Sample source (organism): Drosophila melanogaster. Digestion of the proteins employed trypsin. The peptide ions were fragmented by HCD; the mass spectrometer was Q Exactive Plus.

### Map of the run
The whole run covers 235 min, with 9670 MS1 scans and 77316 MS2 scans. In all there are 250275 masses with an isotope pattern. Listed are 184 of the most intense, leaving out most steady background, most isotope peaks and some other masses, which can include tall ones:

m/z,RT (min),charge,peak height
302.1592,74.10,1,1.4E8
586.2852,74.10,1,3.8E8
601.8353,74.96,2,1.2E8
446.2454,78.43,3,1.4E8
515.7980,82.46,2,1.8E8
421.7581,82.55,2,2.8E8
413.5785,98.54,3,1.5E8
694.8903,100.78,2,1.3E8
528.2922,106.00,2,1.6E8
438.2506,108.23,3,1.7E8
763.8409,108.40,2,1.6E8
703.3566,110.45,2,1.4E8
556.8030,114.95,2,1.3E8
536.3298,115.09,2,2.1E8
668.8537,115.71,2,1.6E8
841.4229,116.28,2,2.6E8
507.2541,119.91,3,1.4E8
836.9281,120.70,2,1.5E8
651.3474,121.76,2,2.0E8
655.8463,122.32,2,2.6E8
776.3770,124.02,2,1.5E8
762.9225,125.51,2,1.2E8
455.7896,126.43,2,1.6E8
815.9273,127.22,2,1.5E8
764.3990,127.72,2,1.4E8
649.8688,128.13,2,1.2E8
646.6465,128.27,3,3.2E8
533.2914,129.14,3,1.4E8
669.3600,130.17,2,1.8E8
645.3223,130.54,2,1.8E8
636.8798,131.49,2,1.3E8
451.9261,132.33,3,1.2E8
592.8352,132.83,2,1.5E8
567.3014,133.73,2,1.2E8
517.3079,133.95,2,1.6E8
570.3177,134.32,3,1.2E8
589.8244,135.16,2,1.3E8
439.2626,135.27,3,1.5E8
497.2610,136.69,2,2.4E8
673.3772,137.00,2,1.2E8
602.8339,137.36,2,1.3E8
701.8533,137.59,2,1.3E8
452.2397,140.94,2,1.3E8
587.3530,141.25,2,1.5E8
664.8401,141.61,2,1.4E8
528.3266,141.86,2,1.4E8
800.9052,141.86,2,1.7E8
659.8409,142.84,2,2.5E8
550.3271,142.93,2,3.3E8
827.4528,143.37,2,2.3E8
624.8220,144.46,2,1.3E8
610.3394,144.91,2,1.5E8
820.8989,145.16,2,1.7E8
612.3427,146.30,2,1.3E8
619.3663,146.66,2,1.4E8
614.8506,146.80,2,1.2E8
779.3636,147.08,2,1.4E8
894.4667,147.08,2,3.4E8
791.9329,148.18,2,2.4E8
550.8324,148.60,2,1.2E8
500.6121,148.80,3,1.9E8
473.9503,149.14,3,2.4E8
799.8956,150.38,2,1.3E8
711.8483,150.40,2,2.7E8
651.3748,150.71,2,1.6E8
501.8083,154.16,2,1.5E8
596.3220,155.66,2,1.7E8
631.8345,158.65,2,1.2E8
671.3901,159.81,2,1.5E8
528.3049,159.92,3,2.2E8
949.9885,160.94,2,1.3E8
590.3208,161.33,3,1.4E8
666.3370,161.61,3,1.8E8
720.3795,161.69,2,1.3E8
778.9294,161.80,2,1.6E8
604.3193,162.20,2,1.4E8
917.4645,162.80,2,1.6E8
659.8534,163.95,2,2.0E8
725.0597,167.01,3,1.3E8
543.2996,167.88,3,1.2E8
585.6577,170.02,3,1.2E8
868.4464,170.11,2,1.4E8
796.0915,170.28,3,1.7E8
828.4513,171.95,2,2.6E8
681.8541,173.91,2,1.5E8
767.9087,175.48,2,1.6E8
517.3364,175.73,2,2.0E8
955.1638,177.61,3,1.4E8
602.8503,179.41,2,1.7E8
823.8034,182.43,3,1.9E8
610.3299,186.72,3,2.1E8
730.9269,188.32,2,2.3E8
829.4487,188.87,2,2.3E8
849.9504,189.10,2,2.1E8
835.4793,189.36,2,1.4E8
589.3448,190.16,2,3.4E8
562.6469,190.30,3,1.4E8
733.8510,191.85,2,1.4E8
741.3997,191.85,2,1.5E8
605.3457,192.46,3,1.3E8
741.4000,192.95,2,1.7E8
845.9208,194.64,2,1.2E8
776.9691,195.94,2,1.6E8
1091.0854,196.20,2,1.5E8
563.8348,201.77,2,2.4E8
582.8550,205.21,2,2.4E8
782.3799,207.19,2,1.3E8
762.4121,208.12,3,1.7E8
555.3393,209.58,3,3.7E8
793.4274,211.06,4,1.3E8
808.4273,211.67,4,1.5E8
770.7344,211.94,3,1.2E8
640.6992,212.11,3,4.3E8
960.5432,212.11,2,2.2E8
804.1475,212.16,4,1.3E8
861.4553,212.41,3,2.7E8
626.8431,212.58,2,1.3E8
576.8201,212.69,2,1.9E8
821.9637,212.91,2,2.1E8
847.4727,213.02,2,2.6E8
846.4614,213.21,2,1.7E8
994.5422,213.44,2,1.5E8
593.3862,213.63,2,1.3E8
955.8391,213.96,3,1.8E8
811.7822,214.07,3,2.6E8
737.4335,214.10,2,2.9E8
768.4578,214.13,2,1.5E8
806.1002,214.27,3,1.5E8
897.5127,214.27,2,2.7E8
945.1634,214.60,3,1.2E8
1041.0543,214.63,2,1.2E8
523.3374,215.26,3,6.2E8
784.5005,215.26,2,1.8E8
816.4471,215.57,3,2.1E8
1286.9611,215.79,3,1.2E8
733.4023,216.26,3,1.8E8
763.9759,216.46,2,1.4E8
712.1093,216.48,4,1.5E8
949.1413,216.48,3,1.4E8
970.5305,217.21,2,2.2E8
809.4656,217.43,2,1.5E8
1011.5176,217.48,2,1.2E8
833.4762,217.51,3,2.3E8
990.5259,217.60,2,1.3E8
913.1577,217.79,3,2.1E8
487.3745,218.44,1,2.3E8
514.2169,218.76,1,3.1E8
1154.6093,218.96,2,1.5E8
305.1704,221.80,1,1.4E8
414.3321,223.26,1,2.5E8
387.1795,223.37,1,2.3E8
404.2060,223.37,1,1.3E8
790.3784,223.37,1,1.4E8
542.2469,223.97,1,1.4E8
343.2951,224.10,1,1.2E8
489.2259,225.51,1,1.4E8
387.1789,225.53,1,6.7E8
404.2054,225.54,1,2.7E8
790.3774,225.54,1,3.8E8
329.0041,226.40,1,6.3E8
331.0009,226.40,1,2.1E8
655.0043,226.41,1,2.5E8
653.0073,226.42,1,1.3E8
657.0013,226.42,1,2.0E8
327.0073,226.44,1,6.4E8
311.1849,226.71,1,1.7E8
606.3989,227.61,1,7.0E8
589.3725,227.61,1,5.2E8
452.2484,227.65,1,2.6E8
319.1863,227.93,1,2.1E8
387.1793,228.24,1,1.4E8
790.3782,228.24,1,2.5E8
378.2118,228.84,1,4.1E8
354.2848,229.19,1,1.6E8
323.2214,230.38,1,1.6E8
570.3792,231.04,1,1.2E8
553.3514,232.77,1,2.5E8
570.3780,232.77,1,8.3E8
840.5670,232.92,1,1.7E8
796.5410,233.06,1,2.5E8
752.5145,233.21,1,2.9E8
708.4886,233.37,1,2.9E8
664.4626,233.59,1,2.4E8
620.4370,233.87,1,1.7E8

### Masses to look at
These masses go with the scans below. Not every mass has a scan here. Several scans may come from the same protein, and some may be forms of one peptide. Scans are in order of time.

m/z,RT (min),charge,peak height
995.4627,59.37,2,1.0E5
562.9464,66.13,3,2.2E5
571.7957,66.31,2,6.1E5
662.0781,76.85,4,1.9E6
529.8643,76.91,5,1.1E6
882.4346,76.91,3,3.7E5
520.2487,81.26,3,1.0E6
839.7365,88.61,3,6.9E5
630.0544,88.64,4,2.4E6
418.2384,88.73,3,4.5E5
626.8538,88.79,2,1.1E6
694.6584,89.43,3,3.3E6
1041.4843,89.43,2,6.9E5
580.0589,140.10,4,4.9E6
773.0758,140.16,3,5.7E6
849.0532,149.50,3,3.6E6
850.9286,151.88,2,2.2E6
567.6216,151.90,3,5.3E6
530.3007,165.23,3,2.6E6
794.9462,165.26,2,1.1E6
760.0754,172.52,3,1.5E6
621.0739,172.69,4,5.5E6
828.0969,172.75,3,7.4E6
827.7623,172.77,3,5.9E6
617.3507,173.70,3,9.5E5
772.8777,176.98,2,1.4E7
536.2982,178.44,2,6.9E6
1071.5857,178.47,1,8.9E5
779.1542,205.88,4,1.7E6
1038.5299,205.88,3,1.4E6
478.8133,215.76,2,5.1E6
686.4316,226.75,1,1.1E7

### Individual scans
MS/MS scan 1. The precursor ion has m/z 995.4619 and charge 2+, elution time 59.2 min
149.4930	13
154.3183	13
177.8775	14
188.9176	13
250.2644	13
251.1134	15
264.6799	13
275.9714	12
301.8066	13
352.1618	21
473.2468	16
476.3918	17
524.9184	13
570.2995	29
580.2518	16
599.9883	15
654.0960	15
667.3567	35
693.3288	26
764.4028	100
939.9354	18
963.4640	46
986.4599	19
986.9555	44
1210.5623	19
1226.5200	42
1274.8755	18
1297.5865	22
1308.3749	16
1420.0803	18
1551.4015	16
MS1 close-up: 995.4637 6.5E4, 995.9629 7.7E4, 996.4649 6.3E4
Candidates:
* [Acetyl]-AHTGGNLSGNM[Oxidation]QPPPPSGGR	good, 90%
Protein: PRA1 family protein (CG1418-RA, E6PBW4)
Annotated peaks:
251.1134,b2
352.1618,b3
473.2468,y5
570.2995,y6
580.2518,b6
667.3567,y7
693.3288,b7
764.4028,y8
963.4640,precursor-CH4SO++
986.4599,precursor-H2O++
986.9555,precursor-NH3++
1210.5623,y12
1226.5200,b12
1297.5865,y13

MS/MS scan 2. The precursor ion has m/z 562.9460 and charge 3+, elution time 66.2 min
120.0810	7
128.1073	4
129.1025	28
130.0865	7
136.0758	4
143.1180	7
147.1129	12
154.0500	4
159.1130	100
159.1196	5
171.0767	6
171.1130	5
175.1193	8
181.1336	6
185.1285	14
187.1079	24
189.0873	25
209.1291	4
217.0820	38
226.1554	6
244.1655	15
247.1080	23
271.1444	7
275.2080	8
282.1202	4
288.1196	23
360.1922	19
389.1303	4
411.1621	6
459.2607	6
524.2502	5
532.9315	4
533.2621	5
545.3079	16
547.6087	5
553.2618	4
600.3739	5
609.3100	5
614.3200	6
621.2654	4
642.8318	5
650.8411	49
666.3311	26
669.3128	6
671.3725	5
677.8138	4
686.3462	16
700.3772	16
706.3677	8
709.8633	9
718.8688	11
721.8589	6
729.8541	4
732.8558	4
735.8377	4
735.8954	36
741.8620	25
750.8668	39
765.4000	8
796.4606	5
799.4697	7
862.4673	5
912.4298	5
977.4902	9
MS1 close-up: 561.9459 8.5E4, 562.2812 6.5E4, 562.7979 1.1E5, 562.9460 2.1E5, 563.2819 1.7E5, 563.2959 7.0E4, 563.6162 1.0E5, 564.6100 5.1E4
Candidates:
* SVESGHLDGVFM[Oxidation]HKK	firm, 99%
Protein: non-specific serine/threonine protein kinase (msn, Q9W002)
Annotated peaks:
120.0810,imm. F
129.1025,y1-H2O
130.0865,y1-NH3
147.1129,y1
159.1130,a2
187.1079,b2
275.2080,y2
282.1202,int SGH
411.1621,int ESGH
614.3200,y10++
642.8318,y11++
686.3462,y12++
706.3677,y5
718.8688,y13-CH4SO++
741.8620,y13-H2O++
750.8668,y13++
862.4673,y7
977.4902,y8

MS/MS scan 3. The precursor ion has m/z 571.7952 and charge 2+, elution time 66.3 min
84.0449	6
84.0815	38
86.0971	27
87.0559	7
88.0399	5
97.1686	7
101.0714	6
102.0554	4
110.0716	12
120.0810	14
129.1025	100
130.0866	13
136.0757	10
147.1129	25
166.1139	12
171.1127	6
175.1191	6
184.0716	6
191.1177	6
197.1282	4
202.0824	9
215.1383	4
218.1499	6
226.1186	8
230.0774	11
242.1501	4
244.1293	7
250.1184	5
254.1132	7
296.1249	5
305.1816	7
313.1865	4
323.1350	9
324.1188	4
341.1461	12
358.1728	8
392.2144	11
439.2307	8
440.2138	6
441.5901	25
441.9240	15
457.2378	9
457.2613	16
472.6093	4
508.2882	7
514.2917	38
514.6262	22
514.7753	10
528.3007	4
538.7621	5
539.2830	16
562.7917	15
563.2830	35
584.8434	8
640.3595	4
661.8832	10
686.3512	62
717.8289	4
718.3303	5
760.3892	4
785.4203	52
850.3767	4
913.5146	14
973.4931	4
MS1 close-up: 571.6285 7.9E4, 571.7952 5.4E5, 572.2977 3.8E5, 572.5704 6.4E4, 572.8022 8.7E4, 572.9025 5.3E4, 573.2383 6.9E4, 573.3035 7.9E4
Candidates:
* NDKVFFSSAK	firm, 99%
Protein: non-specific serine/threonine protein kinase (msn, Q9W002)
Annotated peaks:
84.0815,imm. K-NH3
87.0559,a1
88.0399,imm. D
120.0810,imm. F
129.1025,y1-H2O
130.0866,y1-NH3
147.1129,y1
202.0824,a2
218.1499,y2
230.0774,b2
244.1293,int DK
305.1816,y3
341.1461,b3-NH3
358.1728,b3
392.2144,y4
439.2307,b4-H2O
440.2138,b4-NH3
457.2378,b4
457.2613,y8++
514.7753,y9++
539.2830,y5
562.7917,precursor-H2O++
563.2830,precursor-NH3++
686.3512,y6
785.4203,y7
913.5146,y8

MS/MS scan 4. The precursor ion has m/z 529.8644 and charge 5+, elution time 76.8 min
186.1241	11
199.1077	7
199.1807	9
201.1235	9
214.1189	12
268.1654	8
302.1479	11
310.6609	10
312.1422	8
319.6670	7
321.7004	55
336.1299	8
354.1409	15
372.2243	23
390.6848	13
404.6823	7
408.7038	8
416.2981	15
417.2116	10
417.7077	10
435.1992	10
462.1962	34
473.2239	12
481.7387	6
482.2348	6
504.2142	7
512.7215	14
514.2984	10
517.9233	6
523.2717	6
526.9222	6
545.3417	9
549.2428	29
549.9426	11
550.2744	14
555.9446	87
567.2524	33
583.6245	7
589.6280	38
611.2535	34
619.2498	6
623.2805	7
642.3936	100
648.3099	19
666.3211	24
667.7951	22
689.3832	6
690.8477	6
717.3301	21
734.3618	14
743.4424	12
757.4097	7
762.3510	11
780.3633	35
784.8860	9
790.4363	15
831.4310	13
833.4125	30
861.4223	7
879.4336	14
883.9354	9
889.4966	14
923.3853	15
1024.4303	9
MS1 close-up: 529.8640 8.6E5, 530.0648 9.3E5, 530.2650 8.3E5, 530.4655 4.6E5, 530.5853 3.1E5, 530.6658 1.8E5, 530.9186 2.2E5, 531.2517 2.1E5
Candidates:
* ESHVNVNVTPTSHEAANDTPEIRK	firm, 99%
Protein: non-specific serine/threonine protein kinase (msn, Q9W002)
Annotated peaks:
186.1241,int VN-CO
199.1077,int TP
201.1235,int VT
214.1189,int VN
321.7004,y5++
336.1299,b3-H2O
354.1409,b3
372.2243,y6++
390.6848,b7++
416.2981,y3
435.1992,b4-H2O
481.7387,b9-H2O++
482.2348,b9-NH3++
545.3417,y4
549.2428,b5-H2O
555.9446,y15+++
567.2524,b5
589.6280,y16+++
623.2805,int PTSHEA
642.3936,y5
648.3099,b6-H2O
666.3211,b6
690.8477,y12++
734.3618,y13++
743.4424,y6
762.3510,b7-H2O
780.3633,b7
784.8860,y14++
833.4125,y15++
861.4223,b8-H2O
879.4336,b8
883.9354,y16++

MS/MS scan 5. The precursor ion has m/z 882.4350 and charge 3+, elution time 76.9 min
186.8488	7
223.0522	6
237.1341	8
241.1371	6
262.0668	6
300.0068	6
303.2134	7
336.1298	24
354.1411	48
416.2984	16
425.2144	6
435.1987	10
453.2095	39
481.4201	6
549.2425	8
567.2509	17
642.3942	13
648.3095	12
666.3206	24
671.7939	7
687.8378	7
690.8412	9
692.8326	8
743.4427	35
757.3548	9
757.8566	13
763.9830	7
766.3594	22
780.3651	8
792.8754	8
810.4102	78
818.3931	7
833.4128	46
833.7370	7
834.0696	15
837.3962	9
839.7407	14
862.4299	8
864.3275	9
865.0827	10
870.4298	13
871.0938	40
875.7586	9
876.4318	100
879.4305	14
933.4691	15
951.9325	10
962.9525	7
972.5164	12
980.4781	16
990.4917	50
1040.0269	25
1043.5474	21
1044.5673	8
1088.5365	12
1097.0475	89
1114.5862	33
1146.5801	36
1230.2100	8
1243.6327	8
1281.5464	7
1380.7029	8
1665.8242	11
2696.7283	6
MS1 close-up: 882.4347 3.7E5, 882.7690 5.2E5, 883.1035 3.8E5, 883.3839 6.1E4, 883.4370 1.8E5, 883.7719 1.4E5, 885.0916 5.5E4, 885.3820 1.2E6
Same neutral mass as scan 4, at another charge and at about the same time. The peaks in common include scan 4's b6, b7, b8, y3, y5, y6, y12++ and y15++.
Candidates:
* ESHVNVNVTPTSHEAANDTPEIRK	firm, 99%
Protein: non-specific serine/threonine protein kinase (msn, Q9W002)
Annotated peaks:
237.1341,int HV
303.2134,y2
336.1298,b3-H2O
354.1411,b3
416.2984,y3
425.2144,a4
435.1987,b4-H2O
453.2095,b4
549.2425,b5-H2O
567.2509,b5
642.3942,y5
648.3095,b6-H2O
666.3206,b6
690.8412,y12++
692.8326,b13-H2O++
743.4427,y6
757.3548,b14-H2O++
757.8566,b14-H2O++ isotope
766.3594,b14++
780.3651,b7
792.8754,b15-H2O++
810.4102,y22+++
833.4128,y15++
837.3962,b16++
876.4318,precursor-H2O+++
879.4305,b8
933.4691,y17++
951.9325,b18++
972.5164,y8
980.4781,b9
990.4917,y18++
1040.0269,y19++
1043.5474,y9
1088.5365,y20-NH3++
1097.0475,y20++
1114.5862,y10
1146.5801,y21++
1243.6327,y11
1665.8242,y15

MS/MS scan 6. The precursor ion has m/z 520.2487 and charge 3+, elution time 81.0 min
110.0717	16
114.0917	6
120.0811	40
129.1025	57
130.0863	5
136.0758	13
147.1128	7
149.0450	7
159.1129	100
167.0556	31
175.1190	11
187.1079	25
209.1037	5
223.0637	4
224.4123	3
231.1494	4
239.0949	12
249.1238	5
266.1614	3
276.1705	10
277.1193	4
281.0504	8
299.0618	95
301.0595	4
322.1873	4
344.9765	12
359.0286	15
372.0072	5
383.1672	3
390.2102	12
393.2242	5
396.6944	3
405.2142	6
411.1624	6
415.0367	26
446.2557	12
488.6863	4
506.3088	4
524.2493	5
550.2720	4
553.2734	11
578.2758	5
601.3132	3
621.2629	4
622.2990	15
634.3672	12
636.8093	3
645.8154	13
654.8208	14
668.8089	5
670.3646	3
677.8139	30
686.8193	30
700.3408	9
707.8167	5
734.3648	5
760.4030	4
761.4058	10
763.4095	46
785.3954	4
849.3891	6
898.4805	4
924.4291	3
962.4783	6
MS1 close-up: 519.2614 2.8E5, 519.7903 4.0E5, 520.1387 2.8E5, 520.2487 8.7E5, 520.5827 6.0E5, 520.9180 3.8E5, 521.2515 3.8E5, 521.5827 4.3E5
Relative to scan 2, the neutral mass is about 128.09 Da lighter. Recurring here: scan 2's b2 and y1. Moved by the same mass, divided by the ion's charge: that scan's y5 to 578.2758 (y4 here), y7 to 734.3648 (y6 here), y8 to 849.3891 (y7 here), y10++ to 550.2720 (y9++ here), y12++ to 622.2990 (y11++ here).
Candidates:
* SVESGHLDGVFM[Oxidation]HK	firm, 99%
Protein: non-specific serine/threonine protein kinase (msn, Q9W002)
Annotated peaks:
110.0717,imm. H
120.0811,imm. F
129.1025,y1-H2O
130.0863,y1-NH3
147.1128,y1
159.1129,a2
187.1079,b2
266.1614,y2-H2O
411.1624,int ESGH
550.2720,y9++
578.2758,y4
622.2990,y11++
654.8208,y12-CH4SO++
670.3646,y6-CH4SO
677.8139,y12-H2O++
686.8193,y12++
734.3648,y6
785.3954,y7-CH4SO
849.3891,y7
898.4805,y8-CH4SO
962.4783,y8

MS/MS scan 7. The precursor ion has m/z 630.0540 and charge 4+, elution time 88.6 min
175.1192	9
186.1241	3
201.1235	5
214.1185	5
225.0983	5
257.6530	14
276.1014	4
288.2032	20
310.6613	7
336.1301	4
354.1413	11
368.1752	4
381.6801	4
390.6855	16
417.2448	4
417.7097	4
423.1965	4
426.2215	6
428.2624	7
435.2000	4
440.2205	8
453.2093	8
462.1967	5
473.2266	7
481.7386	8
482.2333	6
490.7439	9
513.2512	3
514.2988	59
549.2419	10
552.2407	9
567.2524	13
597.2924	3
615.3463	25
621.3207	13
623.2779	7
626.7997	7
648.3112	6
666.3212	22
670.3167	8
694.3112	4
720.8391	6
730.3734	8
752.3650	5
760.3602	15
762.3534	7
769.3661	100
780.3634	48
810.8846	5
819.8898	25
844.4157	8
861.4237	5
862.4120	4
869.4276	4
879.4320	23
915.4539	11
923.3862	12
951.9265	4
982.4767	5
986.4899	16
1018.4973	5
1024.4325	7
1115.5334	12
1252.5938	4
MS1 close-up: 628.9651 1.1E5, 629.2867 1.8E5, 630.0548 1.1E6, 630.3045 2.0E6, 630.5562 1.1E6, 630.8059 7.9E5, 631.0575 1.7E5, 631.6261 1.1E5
Relative to scan 5, the neutral mass is about 128.10 Da lighter. Shared peaks include that scan's b3, b4, b5, b6, b7, b8 and b18++. Shifted by that mass: that scan's y2 to 175.1192 (y1 here), y3 to 288.2032 (y2 here), y5 to 514.2988 (y4 here), y6 to 615.3463 (y5 here), y8 to 844.4157 (y7 here).
Candidates:
* ESHVNVNVTPTSHEAANDTPEIR	firm, 99%
Protein: non-specific serine/threonine protein kinase (msn, Q9W002)
Annotated peaks:
175.1192,y1
186.1241,int VN-CO
201.1235,int VT
214.1185,int VN
225.0983,int SH
257.6530,y4++
288.2032,y2
336.1301,b3-H2O
354.1413,b3
381.6801,b7-H2O++
390.6855,b7++
417.2448,y3
423.1965,int PTSH
435.2000,b4-H2O
440.2205,b8++
453.2093,b4
481.7386,b9-H2O++
482.2333,b9-NH3++
490.7439,b9++
513.2512,y14+++
514.2988,y4
549.2419,b5-H2O
552.2407,int PTSHE
567.2524,b5
615.3463,y5
623.2779,int PTSHEA
626.7997,y11++
648.3112,b6-H2O
666.3212,b6
670.3167,y12++
720.8391,y13++
730.3734,y6
752.3650,a7
760.3602,y14-H2O++
762.3534,b7-H2O
769.3661,y14++
780.3634,b7
810.8846,y15-H2O++
819.8898,y15++
844.4157,y7
861.4237,b8-H2O
862.4120,b8-NH3
869.4276,y16++
879.4320,b8
915.4539,y8
951.9265,b18++
986.4899,y9
1115.5334,y10
1252.5938,y11

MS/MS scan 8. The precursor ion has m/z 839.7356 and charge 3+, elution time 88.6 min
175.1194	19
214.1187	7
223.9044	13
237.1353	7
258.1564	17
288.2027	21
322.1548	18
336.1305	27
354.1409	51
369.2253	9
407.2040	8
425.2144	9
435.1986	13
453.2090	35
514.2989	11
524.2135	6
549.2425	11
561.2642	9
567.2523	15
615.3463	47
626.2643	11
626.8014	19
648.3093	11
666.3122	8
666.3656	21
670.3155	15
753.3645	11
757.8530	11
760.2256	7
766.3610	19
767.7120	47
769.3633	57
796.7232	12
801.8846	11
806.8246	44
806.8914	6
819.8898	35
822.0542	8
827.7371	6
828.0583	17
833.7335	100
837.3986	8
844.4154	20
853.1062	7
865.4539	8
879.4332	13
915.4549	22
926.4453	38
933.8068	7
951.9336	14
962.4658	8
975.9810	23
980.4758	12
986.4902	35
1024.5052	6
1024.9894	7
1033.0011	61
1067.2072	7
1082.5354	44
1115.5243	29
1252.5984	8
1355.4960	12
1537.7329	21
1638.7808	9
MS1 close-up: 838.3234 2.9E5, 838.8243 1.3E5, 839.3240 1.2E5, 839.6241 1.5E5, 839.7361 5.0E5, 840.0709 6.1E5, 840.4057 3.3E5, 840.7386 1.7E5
Same neutral mass as scan 7, in a different charge state and at about the same time. Recurring here: that scan's y8, y9, y10, y11, y11++, y12++, y14++ and y15++.
Candidates:
* ESHVNVNVTPTSHEAANDTPEIR	firm, 99%
Protein: non-specific serine/threonine protein kinase (msn, Q9W002)
Annotated peaks:
175.1194,y1
214.1187,int VN
237.1353,int HV
288.2027,y2
336.1305,b3-H2O
354.1409,b3
425.2144,a4
435.1986,b4-H2O
453.2090,b4
514.2989,y4
549.2425,b5-H2O
567.2523,b5
615.3463,y5
626.8014,y11++
648.3093,b6-H2O
670.3155,y12++
757.8530,b14-NH3++
766.3610,b14++
767.7120,y21+++
769.3633,y14++
796.7232,y22+++
801.8846,b15++
819.8898,y15++
833.7335,precursor-H2O+++
837.3986,b16++
844.4154,y7
879.4332,b8
915.4549,y8
926.4453,y17++
951.9336,b18++
962.4658,b9-H2O
975.9810,y18++
980.4758,b9
986.4902,y9
1033.0011,y19++
1082.5354,y20++
1115.5243,y10
1252.5984,y11
1537.7329,y14
1638.7808,y15

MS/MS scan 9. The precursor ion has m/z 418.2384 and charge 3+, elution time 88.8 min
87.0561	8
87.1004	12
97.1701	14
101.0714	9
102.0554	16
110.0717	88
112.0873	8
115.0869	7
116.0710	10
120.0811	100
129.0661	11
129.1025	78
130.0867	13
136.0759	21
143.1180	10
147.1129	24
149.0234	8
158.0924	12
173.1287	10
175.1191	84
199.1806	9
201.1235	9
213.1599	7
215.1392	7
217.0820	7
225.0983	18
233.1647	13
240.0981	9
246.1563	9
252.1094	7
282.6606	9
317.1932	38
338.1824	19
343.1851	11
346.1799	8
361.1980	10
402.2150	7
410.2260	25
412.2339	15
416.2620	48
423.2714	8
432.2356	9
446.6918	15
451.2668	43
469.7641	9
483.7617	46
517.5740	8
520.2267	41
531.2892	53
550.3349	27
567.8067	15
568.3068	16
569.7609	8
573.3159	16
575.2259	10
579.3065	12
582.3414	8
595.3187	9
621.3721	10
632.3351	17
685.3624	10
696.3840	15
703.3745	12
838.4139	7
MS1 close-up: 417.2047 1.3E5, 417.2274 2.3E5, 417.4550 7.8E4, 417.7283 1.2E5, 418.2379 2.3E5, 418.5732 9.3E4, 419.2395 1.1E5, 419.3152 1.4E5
Candidates:
* HSILVATDVAAR	firm, 99%
Protein: RNA helicase (DmRH5, Q8MZI3)
Annotated peaks:
110.0717,imm. H
112.0873,imm. R-NH3
158.0924,y1-NH3
173.1287,int SI-CO
175.1191,y1
201.1235,int SI
213.1599,int LV
217.0820,int TD
225.0983,b2
246.1563,y2
317.1932,y3
338.1824,b3
343.1851,y7-H2O++
410.2260,b8-H2O++
412.2339,precursor-H2O+++
416.2620,y4
423.2714,a4
451.2668,b4
531.2892,y5
550.3349,b5
621.3721,b6
632.3351,y6
685.3624,y7-H2O
703.3745,y7

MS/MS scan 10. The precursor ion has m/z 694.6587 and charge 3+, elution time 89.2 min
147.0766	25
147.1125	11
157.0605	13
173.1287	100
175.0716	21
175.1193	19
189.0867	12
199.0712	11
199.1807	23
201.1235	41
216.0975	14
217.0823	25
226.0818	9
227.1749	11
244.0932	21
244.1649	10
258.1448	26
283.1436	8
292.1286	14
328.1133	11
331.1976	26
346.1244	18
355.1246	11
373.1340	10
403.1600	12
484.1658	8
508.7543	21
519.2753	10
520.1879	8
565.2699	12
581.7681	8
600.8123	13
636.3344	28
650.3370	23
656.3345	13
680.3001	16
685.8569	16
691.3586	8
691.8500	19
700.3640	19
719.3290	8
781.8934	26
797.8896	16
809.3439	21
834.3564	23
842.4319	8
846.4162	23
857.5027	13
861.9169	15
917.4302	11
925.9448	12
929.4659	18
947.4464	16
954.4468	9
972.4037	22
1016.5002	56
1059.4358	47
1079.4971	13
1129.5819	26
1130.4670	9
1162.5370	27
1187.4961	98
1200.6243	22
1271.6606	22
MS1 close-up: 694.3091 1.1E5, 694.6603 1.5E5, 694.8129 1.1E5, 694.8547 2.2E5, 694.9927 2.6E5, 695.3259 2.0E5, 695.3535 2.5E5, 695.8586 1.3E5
Candidates:
* SSSEEYQAAISSSVHSTPSK	firm, 99%
Protein: non-specific serine/threonine protein kinase (msn, Q9W002)
Annotated peaks:
147.0766,a2
147.1125,y1
157.0605,b2-H2O
175.0716,b2
244.0932,b3-H2O
328.1133,int SEE-H2O
331.1976,y3
346.1244,int SEE
373.1340,b4-H2O
508.7543,y10++
519.2753,y5
520.1879,b5
600.8123,y12++
636.3344,y13++
656.3345,y6
691.3586,y14-H2O++
691.8500,y14-NH3++
700.3640,y14++
781.8934,y15++
842.4319,y8
846.4162,y16++
929.4659,y9
954.4468,y18++
1016.5002,y10
1129.5819,y11
1200.6243,y12
1271.6606,y13
Likely also present: ILSQLDEETNAR, 2+, precursor 694.85. Ions: y1 175.1193, b2 227.1749, y6 719.3290, y7 834.3564, y8 947.4464, y10 1162.5370

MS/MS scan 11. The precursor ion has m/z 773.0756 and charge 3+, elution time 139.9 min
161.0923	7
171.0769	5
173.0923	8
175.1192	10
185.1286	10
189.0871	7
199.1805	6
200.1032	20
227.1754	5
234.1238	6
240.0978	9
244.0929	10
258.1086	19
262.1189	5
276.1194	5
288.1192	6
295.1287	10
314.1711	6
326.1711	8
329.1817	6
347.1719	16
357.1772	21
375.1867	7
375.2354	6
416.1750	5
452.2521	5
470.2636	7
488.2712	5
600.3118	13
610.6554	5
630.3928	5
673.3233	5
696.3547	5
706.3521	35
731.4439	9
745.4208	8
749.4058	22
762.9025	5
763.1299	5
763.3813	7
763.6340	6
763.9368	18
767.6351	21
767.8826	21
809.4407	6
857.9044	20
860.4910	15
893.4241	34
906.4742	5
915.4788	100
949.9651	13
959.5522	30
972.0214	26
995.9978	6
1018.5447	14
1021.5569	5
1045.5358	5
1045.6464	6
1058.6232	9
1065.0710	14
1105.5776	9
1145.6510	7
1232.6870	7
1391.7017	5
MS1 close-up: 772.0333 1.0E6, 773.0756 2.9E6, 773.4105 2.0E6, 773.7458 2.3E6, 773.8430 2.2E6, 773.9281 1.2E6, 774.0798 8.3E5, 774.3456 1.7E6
Candidates:
* TSSVLPDLLSQASPATPPRHDK	good, 90%
Protein: non-specific serine/threonine protein kinase (msn, Q9W002)
Annotated peaks:
161.0923,a2
171.0769,b2-H2O
173.0923,int AT
189.0871,b2
199.1805,int LL-CO
200.1032,y3++
227.1754,int LL
258.1086,b3-H2O
276.1194,b3
326.1711,int LPD
329.1817,int LSQ
357.1772,b4-H2O
375.1867,b4
470.2636,b5-H2O
488.2712,b5
696.3547,y13++
749.4058,y6
809.4407,y15++
906.4742,y17-H2O++
915.4788,y17++
972.0214,y18++
1018.5447,y9
1021.5569,y19++
1065.0710,y20++
1105.5776,y10
1391.7017,y13
Likely also present: LAESSVVETAAIVTR, 2+, precursor 773.43. Ions: y1 175.1192, b2 185.1286, b3 314.1711, y3 375.2354, y6 630.3928, y7 731.4439, y9 959.5522, y10 1058.6232, y11 1145.6510, y12 1232.6870

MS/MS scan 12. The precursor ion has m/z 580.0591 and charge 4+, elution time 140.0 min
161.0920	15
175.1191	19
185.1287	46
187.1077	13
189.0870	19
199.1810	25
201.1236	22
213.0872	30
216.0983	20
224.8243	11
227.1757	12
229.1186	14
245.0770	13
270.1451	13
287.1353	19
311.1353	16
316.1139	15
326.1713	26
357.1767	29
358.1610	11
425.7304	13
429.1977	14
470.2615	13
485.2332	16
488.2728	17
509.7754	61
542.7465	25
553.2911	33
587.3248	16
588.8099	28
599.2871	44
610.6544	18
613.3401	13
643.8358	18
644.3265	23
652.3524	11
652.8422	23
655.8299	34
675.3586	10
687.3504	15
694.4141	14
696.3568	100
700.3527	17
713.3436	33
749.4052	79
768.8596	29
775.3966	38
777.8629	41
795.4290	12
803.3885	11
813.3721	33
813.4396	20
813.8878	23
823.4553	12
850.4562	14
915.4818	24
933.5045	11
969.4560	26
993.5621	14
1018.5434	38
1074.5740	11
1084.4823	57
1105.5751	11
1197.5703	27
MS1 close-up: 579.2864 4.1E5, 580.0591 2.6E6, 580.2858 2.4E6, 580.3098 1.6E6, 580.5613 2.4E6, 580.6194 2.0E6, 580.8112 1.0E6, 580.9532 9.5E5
Same neutral mass as scan 11, in a different charge state and at about the same time. Shared peaks include that scan's b2, b5, y6, y9, y10, y13++ and y17++.
Candidates:
* TSSVLPDLLSQASPATPPRHDK	firm, 99%
Protein: non-specific serine/threonine protein kinase (msn, Q9W002)
Annotated peaks:
161.0920,a2
187.1077,int SV
189.0870,b2
199.1810,int LL-CO
201.1236,int LS
213.0872,int PD
216.0983,int SQ
227.1757,int LL
229.1186,int DL
270.1451,int PAT
287.1353,int SQA
326.1713,int LPD
357.1767,b4-H2O
425.7304,y7++
470.2615,b5-H2O
488.2728,b5
509.7754,y9++
553.2911,y10++
588.8099,y11++
610.6544,y17+++
643.8358,y12-H2O++
644.3265,y12-NH3++
652.3524,y5
652.8422,y12++
687.3504,y13-H2O++
696.3568,y13++
700.3527,b7
749.4052,y6
795.4290,b8-H2O
813.4396,b8
850.4562,y7
915.4818,y17++
1018.5434,y9
1105.5751,y10

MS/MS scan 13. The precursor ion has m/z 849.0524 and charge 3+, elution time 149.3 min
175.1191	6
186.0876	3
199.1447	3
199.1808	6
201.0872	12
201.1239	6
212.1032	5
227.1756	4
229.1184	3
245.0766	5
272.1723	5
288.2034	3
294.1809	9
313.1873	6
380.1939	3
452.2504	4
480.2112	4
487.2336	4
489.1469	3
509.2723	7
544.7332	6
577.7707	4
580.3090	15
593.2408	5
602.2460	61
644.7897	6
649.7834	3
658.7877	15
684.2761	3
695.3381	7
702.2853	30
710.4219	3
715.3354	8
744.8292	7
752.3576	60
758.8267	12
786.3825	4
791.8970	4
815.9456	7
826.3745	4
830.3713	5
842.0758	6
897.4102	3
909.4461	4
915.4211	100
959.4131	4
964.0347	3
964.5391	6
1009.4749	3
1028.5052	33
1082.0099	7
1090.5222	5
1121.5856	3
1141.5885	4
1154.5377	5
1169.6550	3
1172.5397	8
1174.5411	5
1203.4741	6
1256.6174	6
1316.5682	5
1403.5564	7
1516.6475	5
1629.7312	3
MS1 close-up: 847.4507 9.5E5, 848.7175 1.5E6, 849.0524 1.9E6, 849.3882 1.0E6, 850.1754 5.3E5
Candidates: no reliable match

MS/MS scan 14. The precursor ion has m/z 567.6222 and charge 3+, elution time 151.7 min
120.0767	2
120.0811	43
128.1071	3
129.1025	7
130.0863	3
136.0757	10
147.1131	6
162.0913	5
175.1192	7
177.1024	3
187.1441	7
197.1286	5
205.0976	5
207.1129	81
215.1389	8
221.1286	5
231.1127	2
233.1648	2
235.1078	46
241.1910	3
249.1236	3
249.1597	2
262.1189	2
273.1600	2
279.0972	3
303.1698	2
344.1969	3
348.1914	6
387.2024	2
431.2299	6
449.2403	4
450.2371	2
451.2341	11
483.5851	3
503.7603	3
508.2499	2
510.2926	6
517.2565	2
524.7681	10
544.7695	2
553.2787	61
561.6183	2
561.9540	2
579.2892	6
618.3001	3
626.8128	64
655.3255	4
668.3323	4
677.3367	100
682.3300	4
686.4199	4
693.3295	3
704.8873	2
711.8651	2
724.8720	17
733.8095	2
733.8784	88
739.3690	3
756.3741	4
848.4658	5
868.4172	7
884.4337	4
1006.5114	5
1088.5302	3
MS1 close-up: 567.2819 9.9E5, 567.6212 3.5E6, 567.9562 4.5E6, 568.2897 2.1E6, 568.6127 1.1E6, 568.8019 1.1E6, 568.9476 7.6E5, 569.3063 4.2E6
Candidates:
* SFLTFGFGAGGSGPSRR	firm, 99%
Protein: non-specific serine/threonine protein kinase (msn, Q9W002)
Annotated peaks:
120.0811,imm. F
175.1192,y1
177.1024,int FG-CO
187.1441,int LT-CO
197.1286,int LT-H2O
205.0976,int FG
207.1129,a2
215.1389,int LT
221.1286,int TF-CO
231.1127,int TF-H2O
235.1078,b2
249.1236,int TF
262.1189,int GFG
348.1914,b3
387.2024,y8++
431.2299,b4-H2O
449.2403,b4
451.2341,y10++
524.7681,y11++
544.7695,y12-NH3++
553.2787,y12++
561.6183,precursor-H2O+++
561.9540,precursor-H2O+++ isotope
618.3001,y13-NH3++
626.8128,y13++
668.3323,y14-H2O++
677.3367,y14++
724.8720,y15-H2O++
733.8784,y15++
756.3741,y8-NH3
884.4337,y10-NH3
1088.5302,y12-NH3

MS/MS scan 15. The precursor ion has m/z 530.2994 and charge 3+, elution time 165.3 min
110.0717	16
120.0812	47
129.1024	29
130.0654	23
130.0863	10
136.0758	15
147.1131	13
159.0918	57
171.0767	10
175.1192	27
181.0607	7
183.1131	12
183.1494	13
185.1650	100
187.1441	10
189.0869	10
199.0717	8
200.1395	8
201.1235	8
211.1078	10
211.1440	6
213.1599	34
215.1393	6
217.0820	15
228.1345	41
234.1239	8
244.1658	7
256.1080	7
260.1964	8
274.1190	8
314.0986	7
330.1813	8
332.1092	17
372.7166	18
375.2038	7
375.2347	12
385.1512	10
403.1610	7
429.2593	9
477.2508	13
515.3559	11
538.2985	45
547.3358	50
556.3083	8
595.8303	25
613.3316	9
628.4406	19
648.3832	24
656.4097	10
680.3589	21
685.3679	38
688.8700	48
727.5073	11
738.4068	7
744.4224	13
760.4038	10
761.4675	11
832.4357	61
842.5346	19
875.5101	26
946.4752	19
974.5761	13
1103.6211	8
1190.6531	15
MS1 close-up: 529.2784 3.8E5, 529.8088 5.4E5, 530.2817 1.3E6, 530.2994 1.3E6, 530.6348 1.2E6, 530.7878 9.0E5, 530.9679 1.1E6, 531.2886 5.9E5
Candidates:
* IVWSEVNLTPFRK	firm, 99%
Protein: RNA helicase (DmRH5, Q8MZI3)
Annotated peaks:
120.0812,imm. F
129.1024,y1-H2O
130.0863,y1-NH3
147.1131,y1
159.0918,imm. W
185.1650,a2
187.1441,int LT-CO
189.0869,int SE-CO
199.0717,int SE-H2O
200.1395,int NL-CO
213.1599,b2
215.1393,int LT
217.0820,int SE
228.1345,int NL
256.1080,int WS-H2O
274.1190,int WS
385.1512,int WSE-H2O
403.1610,int WSE
547.3358,y4
595.8303,y10++
648.3832,y5
680.3589,y11-NH3++
688.8700,y11++
738.4068,y12++
761.4675,y6
875.5101,y7
974.5761,y8
1103.6211,y9
1190.6531,y10

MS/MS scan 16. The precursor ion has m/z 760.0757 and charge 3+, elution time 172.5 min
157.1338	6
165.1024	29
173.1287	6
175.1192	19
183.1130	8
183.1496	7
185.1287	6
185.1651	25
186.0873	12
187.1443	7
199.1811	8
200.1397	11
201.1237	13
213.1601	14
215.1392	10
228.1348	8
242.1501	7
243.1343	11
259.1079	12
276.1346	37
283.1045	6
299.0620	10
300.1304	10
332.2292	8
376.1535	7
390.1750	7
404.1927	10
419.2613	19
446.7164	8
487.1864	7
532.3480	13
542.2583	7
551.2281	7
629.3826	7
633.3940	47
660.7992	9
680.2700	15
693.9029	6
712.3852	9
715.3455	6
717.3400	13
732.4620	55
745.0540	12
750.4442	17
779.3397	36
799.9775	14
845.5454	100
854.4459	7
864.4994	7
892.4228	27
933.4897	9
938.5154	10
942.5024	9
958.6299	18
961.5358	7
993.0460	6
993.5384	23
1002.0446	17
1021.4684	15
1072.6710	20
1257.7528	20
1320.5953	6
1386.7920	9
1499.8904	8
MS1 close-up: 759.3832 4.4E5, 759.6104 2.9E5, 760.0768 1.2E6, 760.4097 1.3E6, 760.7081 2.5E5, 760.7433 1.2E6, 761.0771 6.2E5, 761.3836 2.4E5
Candidates:
* FQQM[Oxidation]EVLEGQNILVTISGKK	firm, 99%
Protein: non-specific serine/threonine protein kinase (msn, Q9W002)
Annotated peaks:
173.1287,int VT-CO
183.1130,int VT-H2O
185.1651,int VL-CO
186.0873,int GQ
187.1443,int TI-CO
200.1397,int NI-CO
201.1237,int VT
213.1601,int VL
215.1392,int TI
228.1348,int NI
243.1343,int LE
259.1079,b2-NH3
276.1346,b2
300.1304,int GQN
332.2292,y3
376.1535,int M[Oxidation]EV
404.1927,b3
419.2613,y4
532.3480,y5
551.2281,b4
629.3826,y12++
633.3940,y6
680.2700,b5
693.9029,y13++
715.3455,b6-CH4SO
732.4620,y7
750.4442,y14++
779.3397,b6
799.9775,y15++
845.5454,y8
864.4994,y16++
892.4228,b7
958.6299,y9
993.0460,y18-H2O++
993.5384,y18-NH3++
1002.0446,y18++
1021.4684,b8
1072.6710,y10
1257.7528,y12
1320.5953,b11
1386.7920,y13
1499.8904,y14

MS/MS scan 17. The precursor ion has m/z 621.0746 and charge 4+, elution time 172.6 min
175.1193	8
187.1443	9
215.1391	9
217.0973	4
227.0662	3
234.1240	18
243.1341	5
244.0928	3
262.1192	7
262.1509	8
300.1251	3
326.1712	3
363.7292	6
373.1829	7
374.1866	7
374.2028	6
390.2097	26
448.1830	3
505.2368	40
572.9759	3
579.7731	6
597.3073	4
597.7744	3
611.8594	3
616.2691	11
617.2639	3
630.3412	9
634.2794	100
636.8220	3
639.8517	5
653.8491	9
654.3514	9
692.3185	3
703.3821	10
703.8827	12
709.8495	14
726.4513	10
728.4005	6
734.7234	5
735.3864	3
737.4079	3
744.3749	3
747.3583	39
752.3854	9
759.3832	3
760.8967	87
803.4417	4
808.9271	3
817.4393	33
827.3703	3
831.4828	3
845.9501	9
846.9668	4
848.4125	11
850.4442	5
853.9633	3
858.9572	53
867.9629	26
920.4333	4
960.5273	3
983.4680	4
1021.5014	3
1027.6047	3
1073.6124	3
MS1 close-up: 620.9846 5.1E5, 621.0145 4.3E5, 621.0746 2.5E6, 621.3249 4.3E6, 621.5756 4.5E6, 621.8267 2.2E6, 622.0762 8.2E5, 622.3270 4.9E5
Candidates:
* NFGELEHRPLLVDLTIEDQSR	firm, 99%
Protein: non-specific serine/threonine protein kinase (msn, Q9W002)
Annotated peaks:
175.1193,y1
187.1443,int LT-CO
215.1391,int LT
234.1240,a2
243.1341,int EL
244.0928,int DQ
262.1192,b2
262.1509,y2
373.1829,y3-NH3
374.1866,y6++
390.2097,y3
448.1830,b4
505.2368,y4
597.3073,b10++
616.2691,y5-H2O
634.2794,y5
653.8491,b11++
654.3514,b11++ isotope
703.3821,b12++
703.8827,b12++ isotope
747.3583,y6
752.3854,b13-NH3++
760.8967,b13++
808.9271,b14-NH3++
817.4393,b14++
827.3703,b7
848.4125,y7
858.9572,b15-H2O++
867.9629,b15++
983.4680,b8

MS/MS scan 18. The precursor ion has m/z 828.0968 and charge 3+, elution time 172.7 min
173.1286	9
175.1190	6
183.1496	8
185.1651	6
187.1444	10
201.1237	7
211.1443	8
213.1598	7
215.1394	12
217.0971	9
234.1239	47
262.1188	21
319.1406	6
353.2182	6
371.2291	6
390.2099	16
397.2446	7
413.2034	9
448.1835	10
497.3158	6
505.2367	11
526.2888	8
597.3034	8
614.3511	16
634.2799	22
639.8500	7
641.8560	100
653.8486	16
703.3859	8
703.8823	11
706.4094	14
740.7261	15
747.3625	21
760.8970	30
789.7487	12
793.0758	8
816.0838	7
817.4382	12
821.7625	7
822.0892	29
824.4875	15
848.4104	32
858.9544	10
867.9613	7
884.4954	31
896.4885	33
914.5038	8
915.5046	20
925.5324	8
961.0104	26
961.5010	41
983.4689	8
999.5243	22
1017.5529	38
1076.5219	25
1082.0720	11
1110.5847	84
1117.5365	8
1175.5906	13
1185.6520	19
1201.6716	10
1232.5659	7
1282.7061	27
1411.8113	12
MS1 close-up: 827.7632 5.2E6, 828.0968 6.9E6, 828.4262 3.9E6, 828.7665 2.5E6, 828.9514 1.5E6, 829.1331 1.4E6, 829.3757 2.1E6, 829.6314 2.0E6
Candidates:
* NFGELEHRPLLVDLTIEDQSR selected as M+1	firm, 99%
Protein: non-specific serine/threonine protein kinase (msn, Q9W002)
Annotated peaks:
175.1190,y1
183.1496,int PL-CO
185.1651,int LV-CO
187.1444,int LT-CO
211.1443,int PL
213.1598,int LV
215.1394,int LT
234.1239,a2
262.1188,b2
319.1406,b3
390.2099,y3
448.1835,b4
505.2367,y4
597.3034,b10++
634.2799,y5
653.8486,b11++
703.3859,b12++
703.8823,b12++ isotope
740.7261,y19+++
747.3625,y6
760.8970,b13++
789.7487,y20+++
817.4382,b14++
821.7625,precursor-H2O+++
822.0892,precursor-NH3+++
848.4104,y7
858.9544,b15-H2O++
867.9613,b15++
896.4885,y15++
915.5046,b16-H2O++
961.0104,y16++
961.5010,y8
983.4689,b8
1017.5529,y17++
1076.5219,y9
1082.0720,y18++
1175.5906,y10

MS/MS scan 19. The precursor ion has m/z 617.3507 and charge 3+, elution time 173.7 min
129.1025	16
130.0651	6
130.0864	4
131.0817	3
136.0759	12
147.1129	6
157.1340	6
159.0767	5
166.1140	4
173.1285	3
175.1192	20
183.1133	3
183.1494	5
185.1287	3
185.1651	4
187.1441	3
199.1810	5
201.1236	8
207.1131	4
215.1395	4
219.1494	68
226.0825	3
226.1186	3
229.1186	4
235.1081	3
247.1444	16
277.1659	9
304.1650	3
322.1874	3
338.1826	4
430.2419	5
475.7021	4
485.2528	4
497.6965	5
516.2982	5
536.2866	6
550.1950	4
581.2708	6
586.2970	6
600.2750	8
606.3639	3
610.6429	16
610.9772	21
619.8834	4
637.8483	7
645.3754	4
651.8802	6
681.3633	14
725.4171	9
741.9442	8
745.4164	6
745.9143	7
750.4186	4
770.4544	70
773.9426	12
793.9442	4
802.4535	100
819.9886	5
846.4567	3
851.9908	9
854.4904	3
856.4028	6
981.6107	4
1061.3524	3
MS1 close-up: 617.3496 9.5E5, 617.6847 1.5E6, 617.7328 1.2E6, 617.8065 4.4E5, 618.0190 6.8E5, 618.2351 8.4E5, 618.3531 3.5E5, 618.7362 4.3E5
Candidates:
* FVGPFTRPVVTIM[Oxidation]TLR	firm, 99%
Protein: LD30122p (Vap33, Q9W4N8)
Annotated peaks:
173.1285,int VT-CO
175.1192,y1
183.1133,int VT-H2O
187.1441,int TI-CO
201.1236,int VT
215.1395,int TI
219.1494,a2
247.1444,b2
304.1650,b3
516.2982,y13+++
536.2866,y4
619.8834,y11-CH4SO++
651.8802,y11++
725.4171,y12++
741.9442,y13-CH4SO++
750.4186,y6
770.4544,y14-CH4SO++
773.9426,y13++
793.9442,y14-NH3++
802.4535,y14++
819.9886,y15-CH4SO++
851.9908,y15++
981.6107,y9-CH4SO

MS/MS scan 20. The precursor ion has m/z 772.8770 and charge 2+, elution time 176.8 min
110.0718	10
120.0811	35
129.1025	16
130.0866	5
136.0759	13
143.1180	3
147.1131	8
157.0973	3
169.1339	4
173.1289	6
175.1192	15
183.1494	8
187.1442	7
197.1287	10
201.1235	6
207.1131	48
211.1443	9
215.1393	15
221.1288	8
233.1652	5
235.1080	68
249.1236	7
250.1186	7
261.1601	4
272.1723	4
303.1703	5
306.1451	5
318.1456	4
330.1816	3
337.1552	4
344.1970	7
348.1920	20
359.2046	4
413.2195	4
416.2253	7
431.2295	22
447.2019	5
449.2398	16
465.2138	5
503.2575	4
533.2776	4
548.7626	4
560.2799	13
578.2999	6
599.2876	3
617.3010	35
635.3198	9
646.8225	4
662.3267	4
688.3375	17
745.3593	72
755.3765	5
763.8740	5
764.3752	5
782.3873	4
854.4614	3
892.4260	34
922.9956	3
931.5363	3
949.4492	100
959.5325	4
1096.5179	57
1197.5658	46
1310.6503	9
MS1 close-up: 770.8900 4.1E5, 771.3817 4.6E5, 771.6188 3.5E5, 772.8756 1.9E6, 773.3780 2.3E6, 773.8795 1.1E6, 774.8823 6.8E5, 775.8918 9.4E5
Relative to scan 14, the neutral mass is about 156.11 Da lighter. The peaks in common include scan 14's b2, b3, b4 and y1. Shifted by that mass, divided by the ion's charge: scan 14's y13++ to 548.7626 (y12++ here), y14++ to 599.2876 (y13++ here).
Candidates:
* SFLTFGFGAGGSGPSR	firm, 99%
Protein: non-specific serine/threonine protein kinase (msn, Q9W002)
Annotated peaks:
120.0811,imm. F
175.1192,y1
187.1442,int LT-CO
197.1287,int LT-H2O
207.1131,a2
215.1393,int LT
221.1288,int TF-CO
233.1652,int FL-CO
235.1080,b2
249.1236,int TF
261.1601,int FL
306.1451,int TFG
330.1816,b3-H2O
348.1920,b3
359.2046,y3
416.2253,y4
431.2295,b4-H2O
449.2398,b4
503.2575,y5
548.7626,y12++
560.2799,y6
578.2999,b5-H2O
599.2876,y13++
617.3010,y7
635.3198,b6-H2O
646.8225,y14-H2O++
688.3375,y8
745.3593,y9
763.8740,precursor-H2O++
764.3752,precursor-H2O++ isotope
782.3873,b7-H2O
892.4260,y10
949.4492,y11
1096.5179,y12
1197.5658,y13
1310.6503,y14

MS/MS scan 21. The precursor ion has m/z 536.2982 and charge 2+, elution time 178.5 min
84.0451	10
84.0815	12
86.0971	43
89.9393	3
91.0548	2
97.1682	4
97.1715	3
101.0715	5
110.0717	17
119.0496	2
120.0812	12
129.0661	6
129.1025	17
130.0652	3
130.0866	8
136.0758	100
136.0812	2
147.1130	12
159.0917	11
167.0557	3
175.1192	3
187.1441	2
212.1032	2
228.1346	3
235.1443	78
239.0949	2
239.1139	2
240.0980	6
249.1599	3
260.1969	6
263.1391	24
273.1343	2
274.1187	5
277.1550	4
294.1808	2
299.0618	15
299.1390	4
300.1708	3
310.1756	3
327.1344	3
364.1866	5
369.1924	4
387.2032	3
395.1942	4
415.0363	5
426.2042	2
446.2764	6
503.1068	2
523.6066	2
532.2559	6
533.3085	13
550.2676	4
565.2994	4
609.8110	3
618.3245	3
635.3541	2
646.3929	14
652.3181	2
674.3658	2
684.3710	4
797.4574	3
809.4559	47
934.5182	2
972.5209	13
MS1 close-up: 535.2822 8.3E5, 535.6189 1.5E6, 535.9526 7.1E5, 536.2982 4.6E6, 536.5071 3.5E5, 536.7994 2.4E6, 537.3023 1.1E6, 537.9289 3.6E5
Candidates:
* VYYLSWLK	firm, 99%
Protein: non-specific serine/threonine protein kinase (msn, Q9W002)
Annotated peaks:
84.0815,imm. K-NH3
86.0971,imm. L/I
129.1025,y1-H2O
130.0866,y1-NH3
136.0758,imm. Y
147.1130,y1
159.0917,imm. W
235.1443,a2
249.1599,int YL-CO
260.1969,y2
263.1391,b2
274.1187,int SW
277.1550,int YL
299.1390,int YY-CO
300.1708,int WL
327.1344,int YY
364.1866,int YLS
369.1924,int LSW-H2O
387.2032,int LSW
426.2042,b3
446.2764,y3
533.3085,y4
550.2676,int YLSW
646.3929,y5
809.4559,y6
972.5209,y7

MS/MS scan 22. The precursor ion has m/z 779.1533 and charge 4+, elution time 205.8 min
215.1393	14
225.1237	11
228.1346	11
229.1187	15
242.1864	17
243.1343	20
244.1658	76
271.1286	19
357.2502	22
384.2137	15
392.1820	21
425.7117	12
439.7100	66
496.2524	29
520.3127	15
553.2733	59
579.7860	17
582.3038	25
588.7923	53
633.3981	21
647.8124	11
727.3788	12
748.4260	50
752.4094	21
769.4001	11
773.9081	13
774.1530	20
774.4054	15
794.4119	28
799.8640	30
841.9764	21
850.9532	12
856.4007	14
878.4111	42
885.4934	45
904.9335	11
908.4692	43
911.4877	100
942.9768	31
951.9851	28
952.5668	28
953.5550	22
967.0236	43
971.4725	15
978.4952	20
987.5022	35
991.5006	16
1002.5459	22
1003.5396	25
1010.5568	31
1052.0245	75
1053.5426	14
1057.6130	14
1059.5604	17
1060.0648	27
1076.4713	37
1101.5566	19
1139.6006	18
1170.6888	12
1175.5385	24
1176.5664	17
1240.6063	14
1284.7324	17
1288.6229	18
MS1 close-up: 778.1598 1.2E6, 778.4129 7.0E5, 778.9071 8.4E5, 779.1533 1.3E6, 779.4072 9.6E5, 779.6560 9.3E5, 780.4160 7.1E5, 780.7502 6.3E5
Candidates:
* LKVIYGSAEGFHAVDLDSAEVYDIYLPK selected as M+1	firm, 99%
Protein: non-specific serine/threonine protein kinase (msn, Q9W002)
Annotated peaks:
229.1187,int DL
242.1864,b2
244.1658,y2
357.2502,y3
392.1820,int EVY
520.3127,y4
633.3981,y5
748.4260,y6
774.4054,precursor-H2O++++
794.4119,b15++
850.9532,b16++
908.4692,b17++
911.4877,y7
942.9768,b18-H2O++
951.9851,b18++
978.4952,b19-H2O++
987.5022,b19++
1010.5568,y8
1052.0245,b20++
1101.5566,b21++
1139.6006,y9
1176.5664,y21++
1240.6063,b23++
1288.6229,b24-NH3++

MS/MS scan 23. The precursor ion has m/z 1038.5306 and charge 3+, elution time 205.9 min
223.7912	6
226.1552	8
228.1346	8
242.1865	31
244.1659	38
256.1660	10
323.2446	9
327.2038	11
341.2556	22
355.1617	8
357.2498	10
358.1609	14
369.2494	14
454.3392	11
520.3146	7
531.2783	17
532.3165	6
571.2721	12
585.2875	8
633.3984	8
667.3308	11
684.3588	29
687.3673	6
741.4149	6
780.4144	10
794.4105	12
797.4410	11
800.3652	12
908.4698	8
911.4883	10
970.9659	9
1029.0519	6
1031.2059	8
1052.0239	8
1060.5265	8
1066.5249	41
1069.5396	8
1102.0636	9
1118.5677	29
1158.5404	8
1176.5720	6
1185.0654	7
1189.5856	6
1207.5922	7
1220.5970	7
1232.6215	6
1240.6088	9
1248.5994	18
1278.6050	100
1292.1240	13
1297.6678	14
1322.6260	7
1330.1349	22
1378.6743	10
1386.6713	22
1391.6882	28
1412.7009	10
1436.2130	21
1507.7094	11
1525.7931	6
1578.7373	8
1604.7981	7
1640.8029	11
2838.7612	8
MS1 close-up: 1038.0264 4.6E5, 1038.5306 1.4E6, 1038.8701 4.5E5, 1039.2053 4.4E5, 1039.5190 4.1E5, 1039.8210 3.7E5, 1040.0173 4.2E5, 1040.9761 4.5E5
Candidates:
* LKVIYGSAEGFHAVDLDSAEVYDIYLPK selected as M+1	firm, 99%
Protein: non-specific serine/threonine protein kinase (msn, Q9W002)
Annotated peaks:
226.1552,y2-H2O
242.1865,b2
244.1659,y2
323.2446,b3-H2O
341.2556,b3
357.2498,y3
454.3392,b4
520.3146,y4
633.3984,y5
687.3673,b13++
794.4105,b15++
908.4698,b17++
911.4883,y7
1052.0239,b20++
1176.5720,y21++
1240.6088,b23++
1248.5994,y23++
1297.6678,y11
1330.1349,y24++
1378.6743,b25++
1386.6713,y25++
1412.7009,y12
1436.2130,y26++
1525.7931,y13
1640.8029,y14

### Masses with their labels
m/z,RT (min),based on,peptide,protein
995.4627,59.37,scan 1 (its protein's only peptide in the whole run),[Acetyl]-AHTGGNLSGNM[Oxidation]QPPPPSGGR,PRA1 family protein (E6PBW4) (rests on one peptide)
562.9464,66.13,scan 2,SVESGHLDGVFM[Oxidation]HKK,msn
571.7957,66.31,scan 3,NDKVFFSSAK,msn
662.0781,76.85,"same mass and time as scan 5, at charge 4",ESHVNVNVTPTSHEAANDTPEIRK,msn
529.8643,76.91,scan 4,ESHVNVNVTPTSHEAANDTPEIRK,msn
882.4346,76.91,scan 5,ESHVNVNVTPTSHEAANDTPEIRK,msn
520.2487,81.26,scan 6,SVESGHLDGVFM[Oxidation]HK,msn
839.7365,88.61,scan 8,ESHVNVNVTPTSHEAANDTPEIR,msn
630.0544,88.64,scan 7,ESHVNVNVTPTSHEAANDTPEIR,msn
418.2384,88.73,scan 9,HSILVATDVAAR,DmRH5
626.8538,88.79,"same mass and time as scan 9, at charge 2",HSILVATDVAAR,DmRH5
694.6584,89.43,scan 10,SSSEEYQAAISSSVHSTPSK,msn
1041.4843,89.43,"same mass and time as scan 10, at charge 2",SSSEEYQAAISSSVHSTPSK,msn
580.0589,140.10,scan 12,TSSVLPDLLSQASPATPPRHDK,msn
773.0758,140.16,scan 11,TSSVLPDLLSQASPATPPRHDK,msn
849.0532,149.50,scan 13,no label,-
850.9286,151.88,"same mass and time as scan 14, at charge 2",SFLTFGFGAGGSGPSRR,msn
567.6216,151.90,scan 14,SFLTFGFGAGGSGPSRR,msn
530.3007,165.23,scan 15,IVWSEVNLTPFRK,DmRH5
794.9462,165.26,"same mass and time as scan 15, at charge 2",IVWSEVNLTPFRK,DmRH5
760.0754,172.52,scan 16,FQQM[Oxidation]EVLEGQNILVTISGKK,msn
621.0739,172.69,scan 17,NFGELEHRPLLVDLTIEDQSR,msn
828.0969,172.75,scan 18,NFGELEHRPLLVDLTIEDQSR selected as M+1,msn
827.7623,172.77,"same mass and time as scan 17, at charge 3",NFGELEHRPLLVDLTIEDQSR,msn
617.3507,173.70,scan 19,FVGPFTRPVVTIM[Oxidation]TLR,Vap33
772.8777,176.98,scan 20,SFLTFGFGAGGSGPSR,msn
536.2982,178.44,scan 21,VYYLSWLK,msn
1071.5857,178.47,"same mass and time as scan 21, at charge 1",VYYLSWLK,msn
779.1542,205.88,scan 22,LKVIYGSAEGFHAVDLDSAEVYDIYLPK selected as M+1,msn
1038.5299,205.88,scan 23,LKVIYGSAEGFHAVDLDSAEVYDIYLPK selected as M+1,msn
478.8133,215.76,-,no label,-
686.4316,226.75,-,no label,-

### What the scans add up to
- Scans 2, 3, 4, 5, 6, 7, 8, 10, 11, 12, 14, 16, 17, 18, 20, 21, 22 and 23: 13 peptides of non-specific serine/threonine protein kinase (msn, Q9W002). These scans cover residues 994-1035, 1142-1182, 1229-1248, 1253-1260, 1328-1376, 1450-1464 and 1475-1484 of its 1504 residues.
- Scans 9 and 15: 2 peptides of RNA helicase (DmRH5, Q8MZI3). These scans cover residues 107-119 and 455-466 of its 818 residues.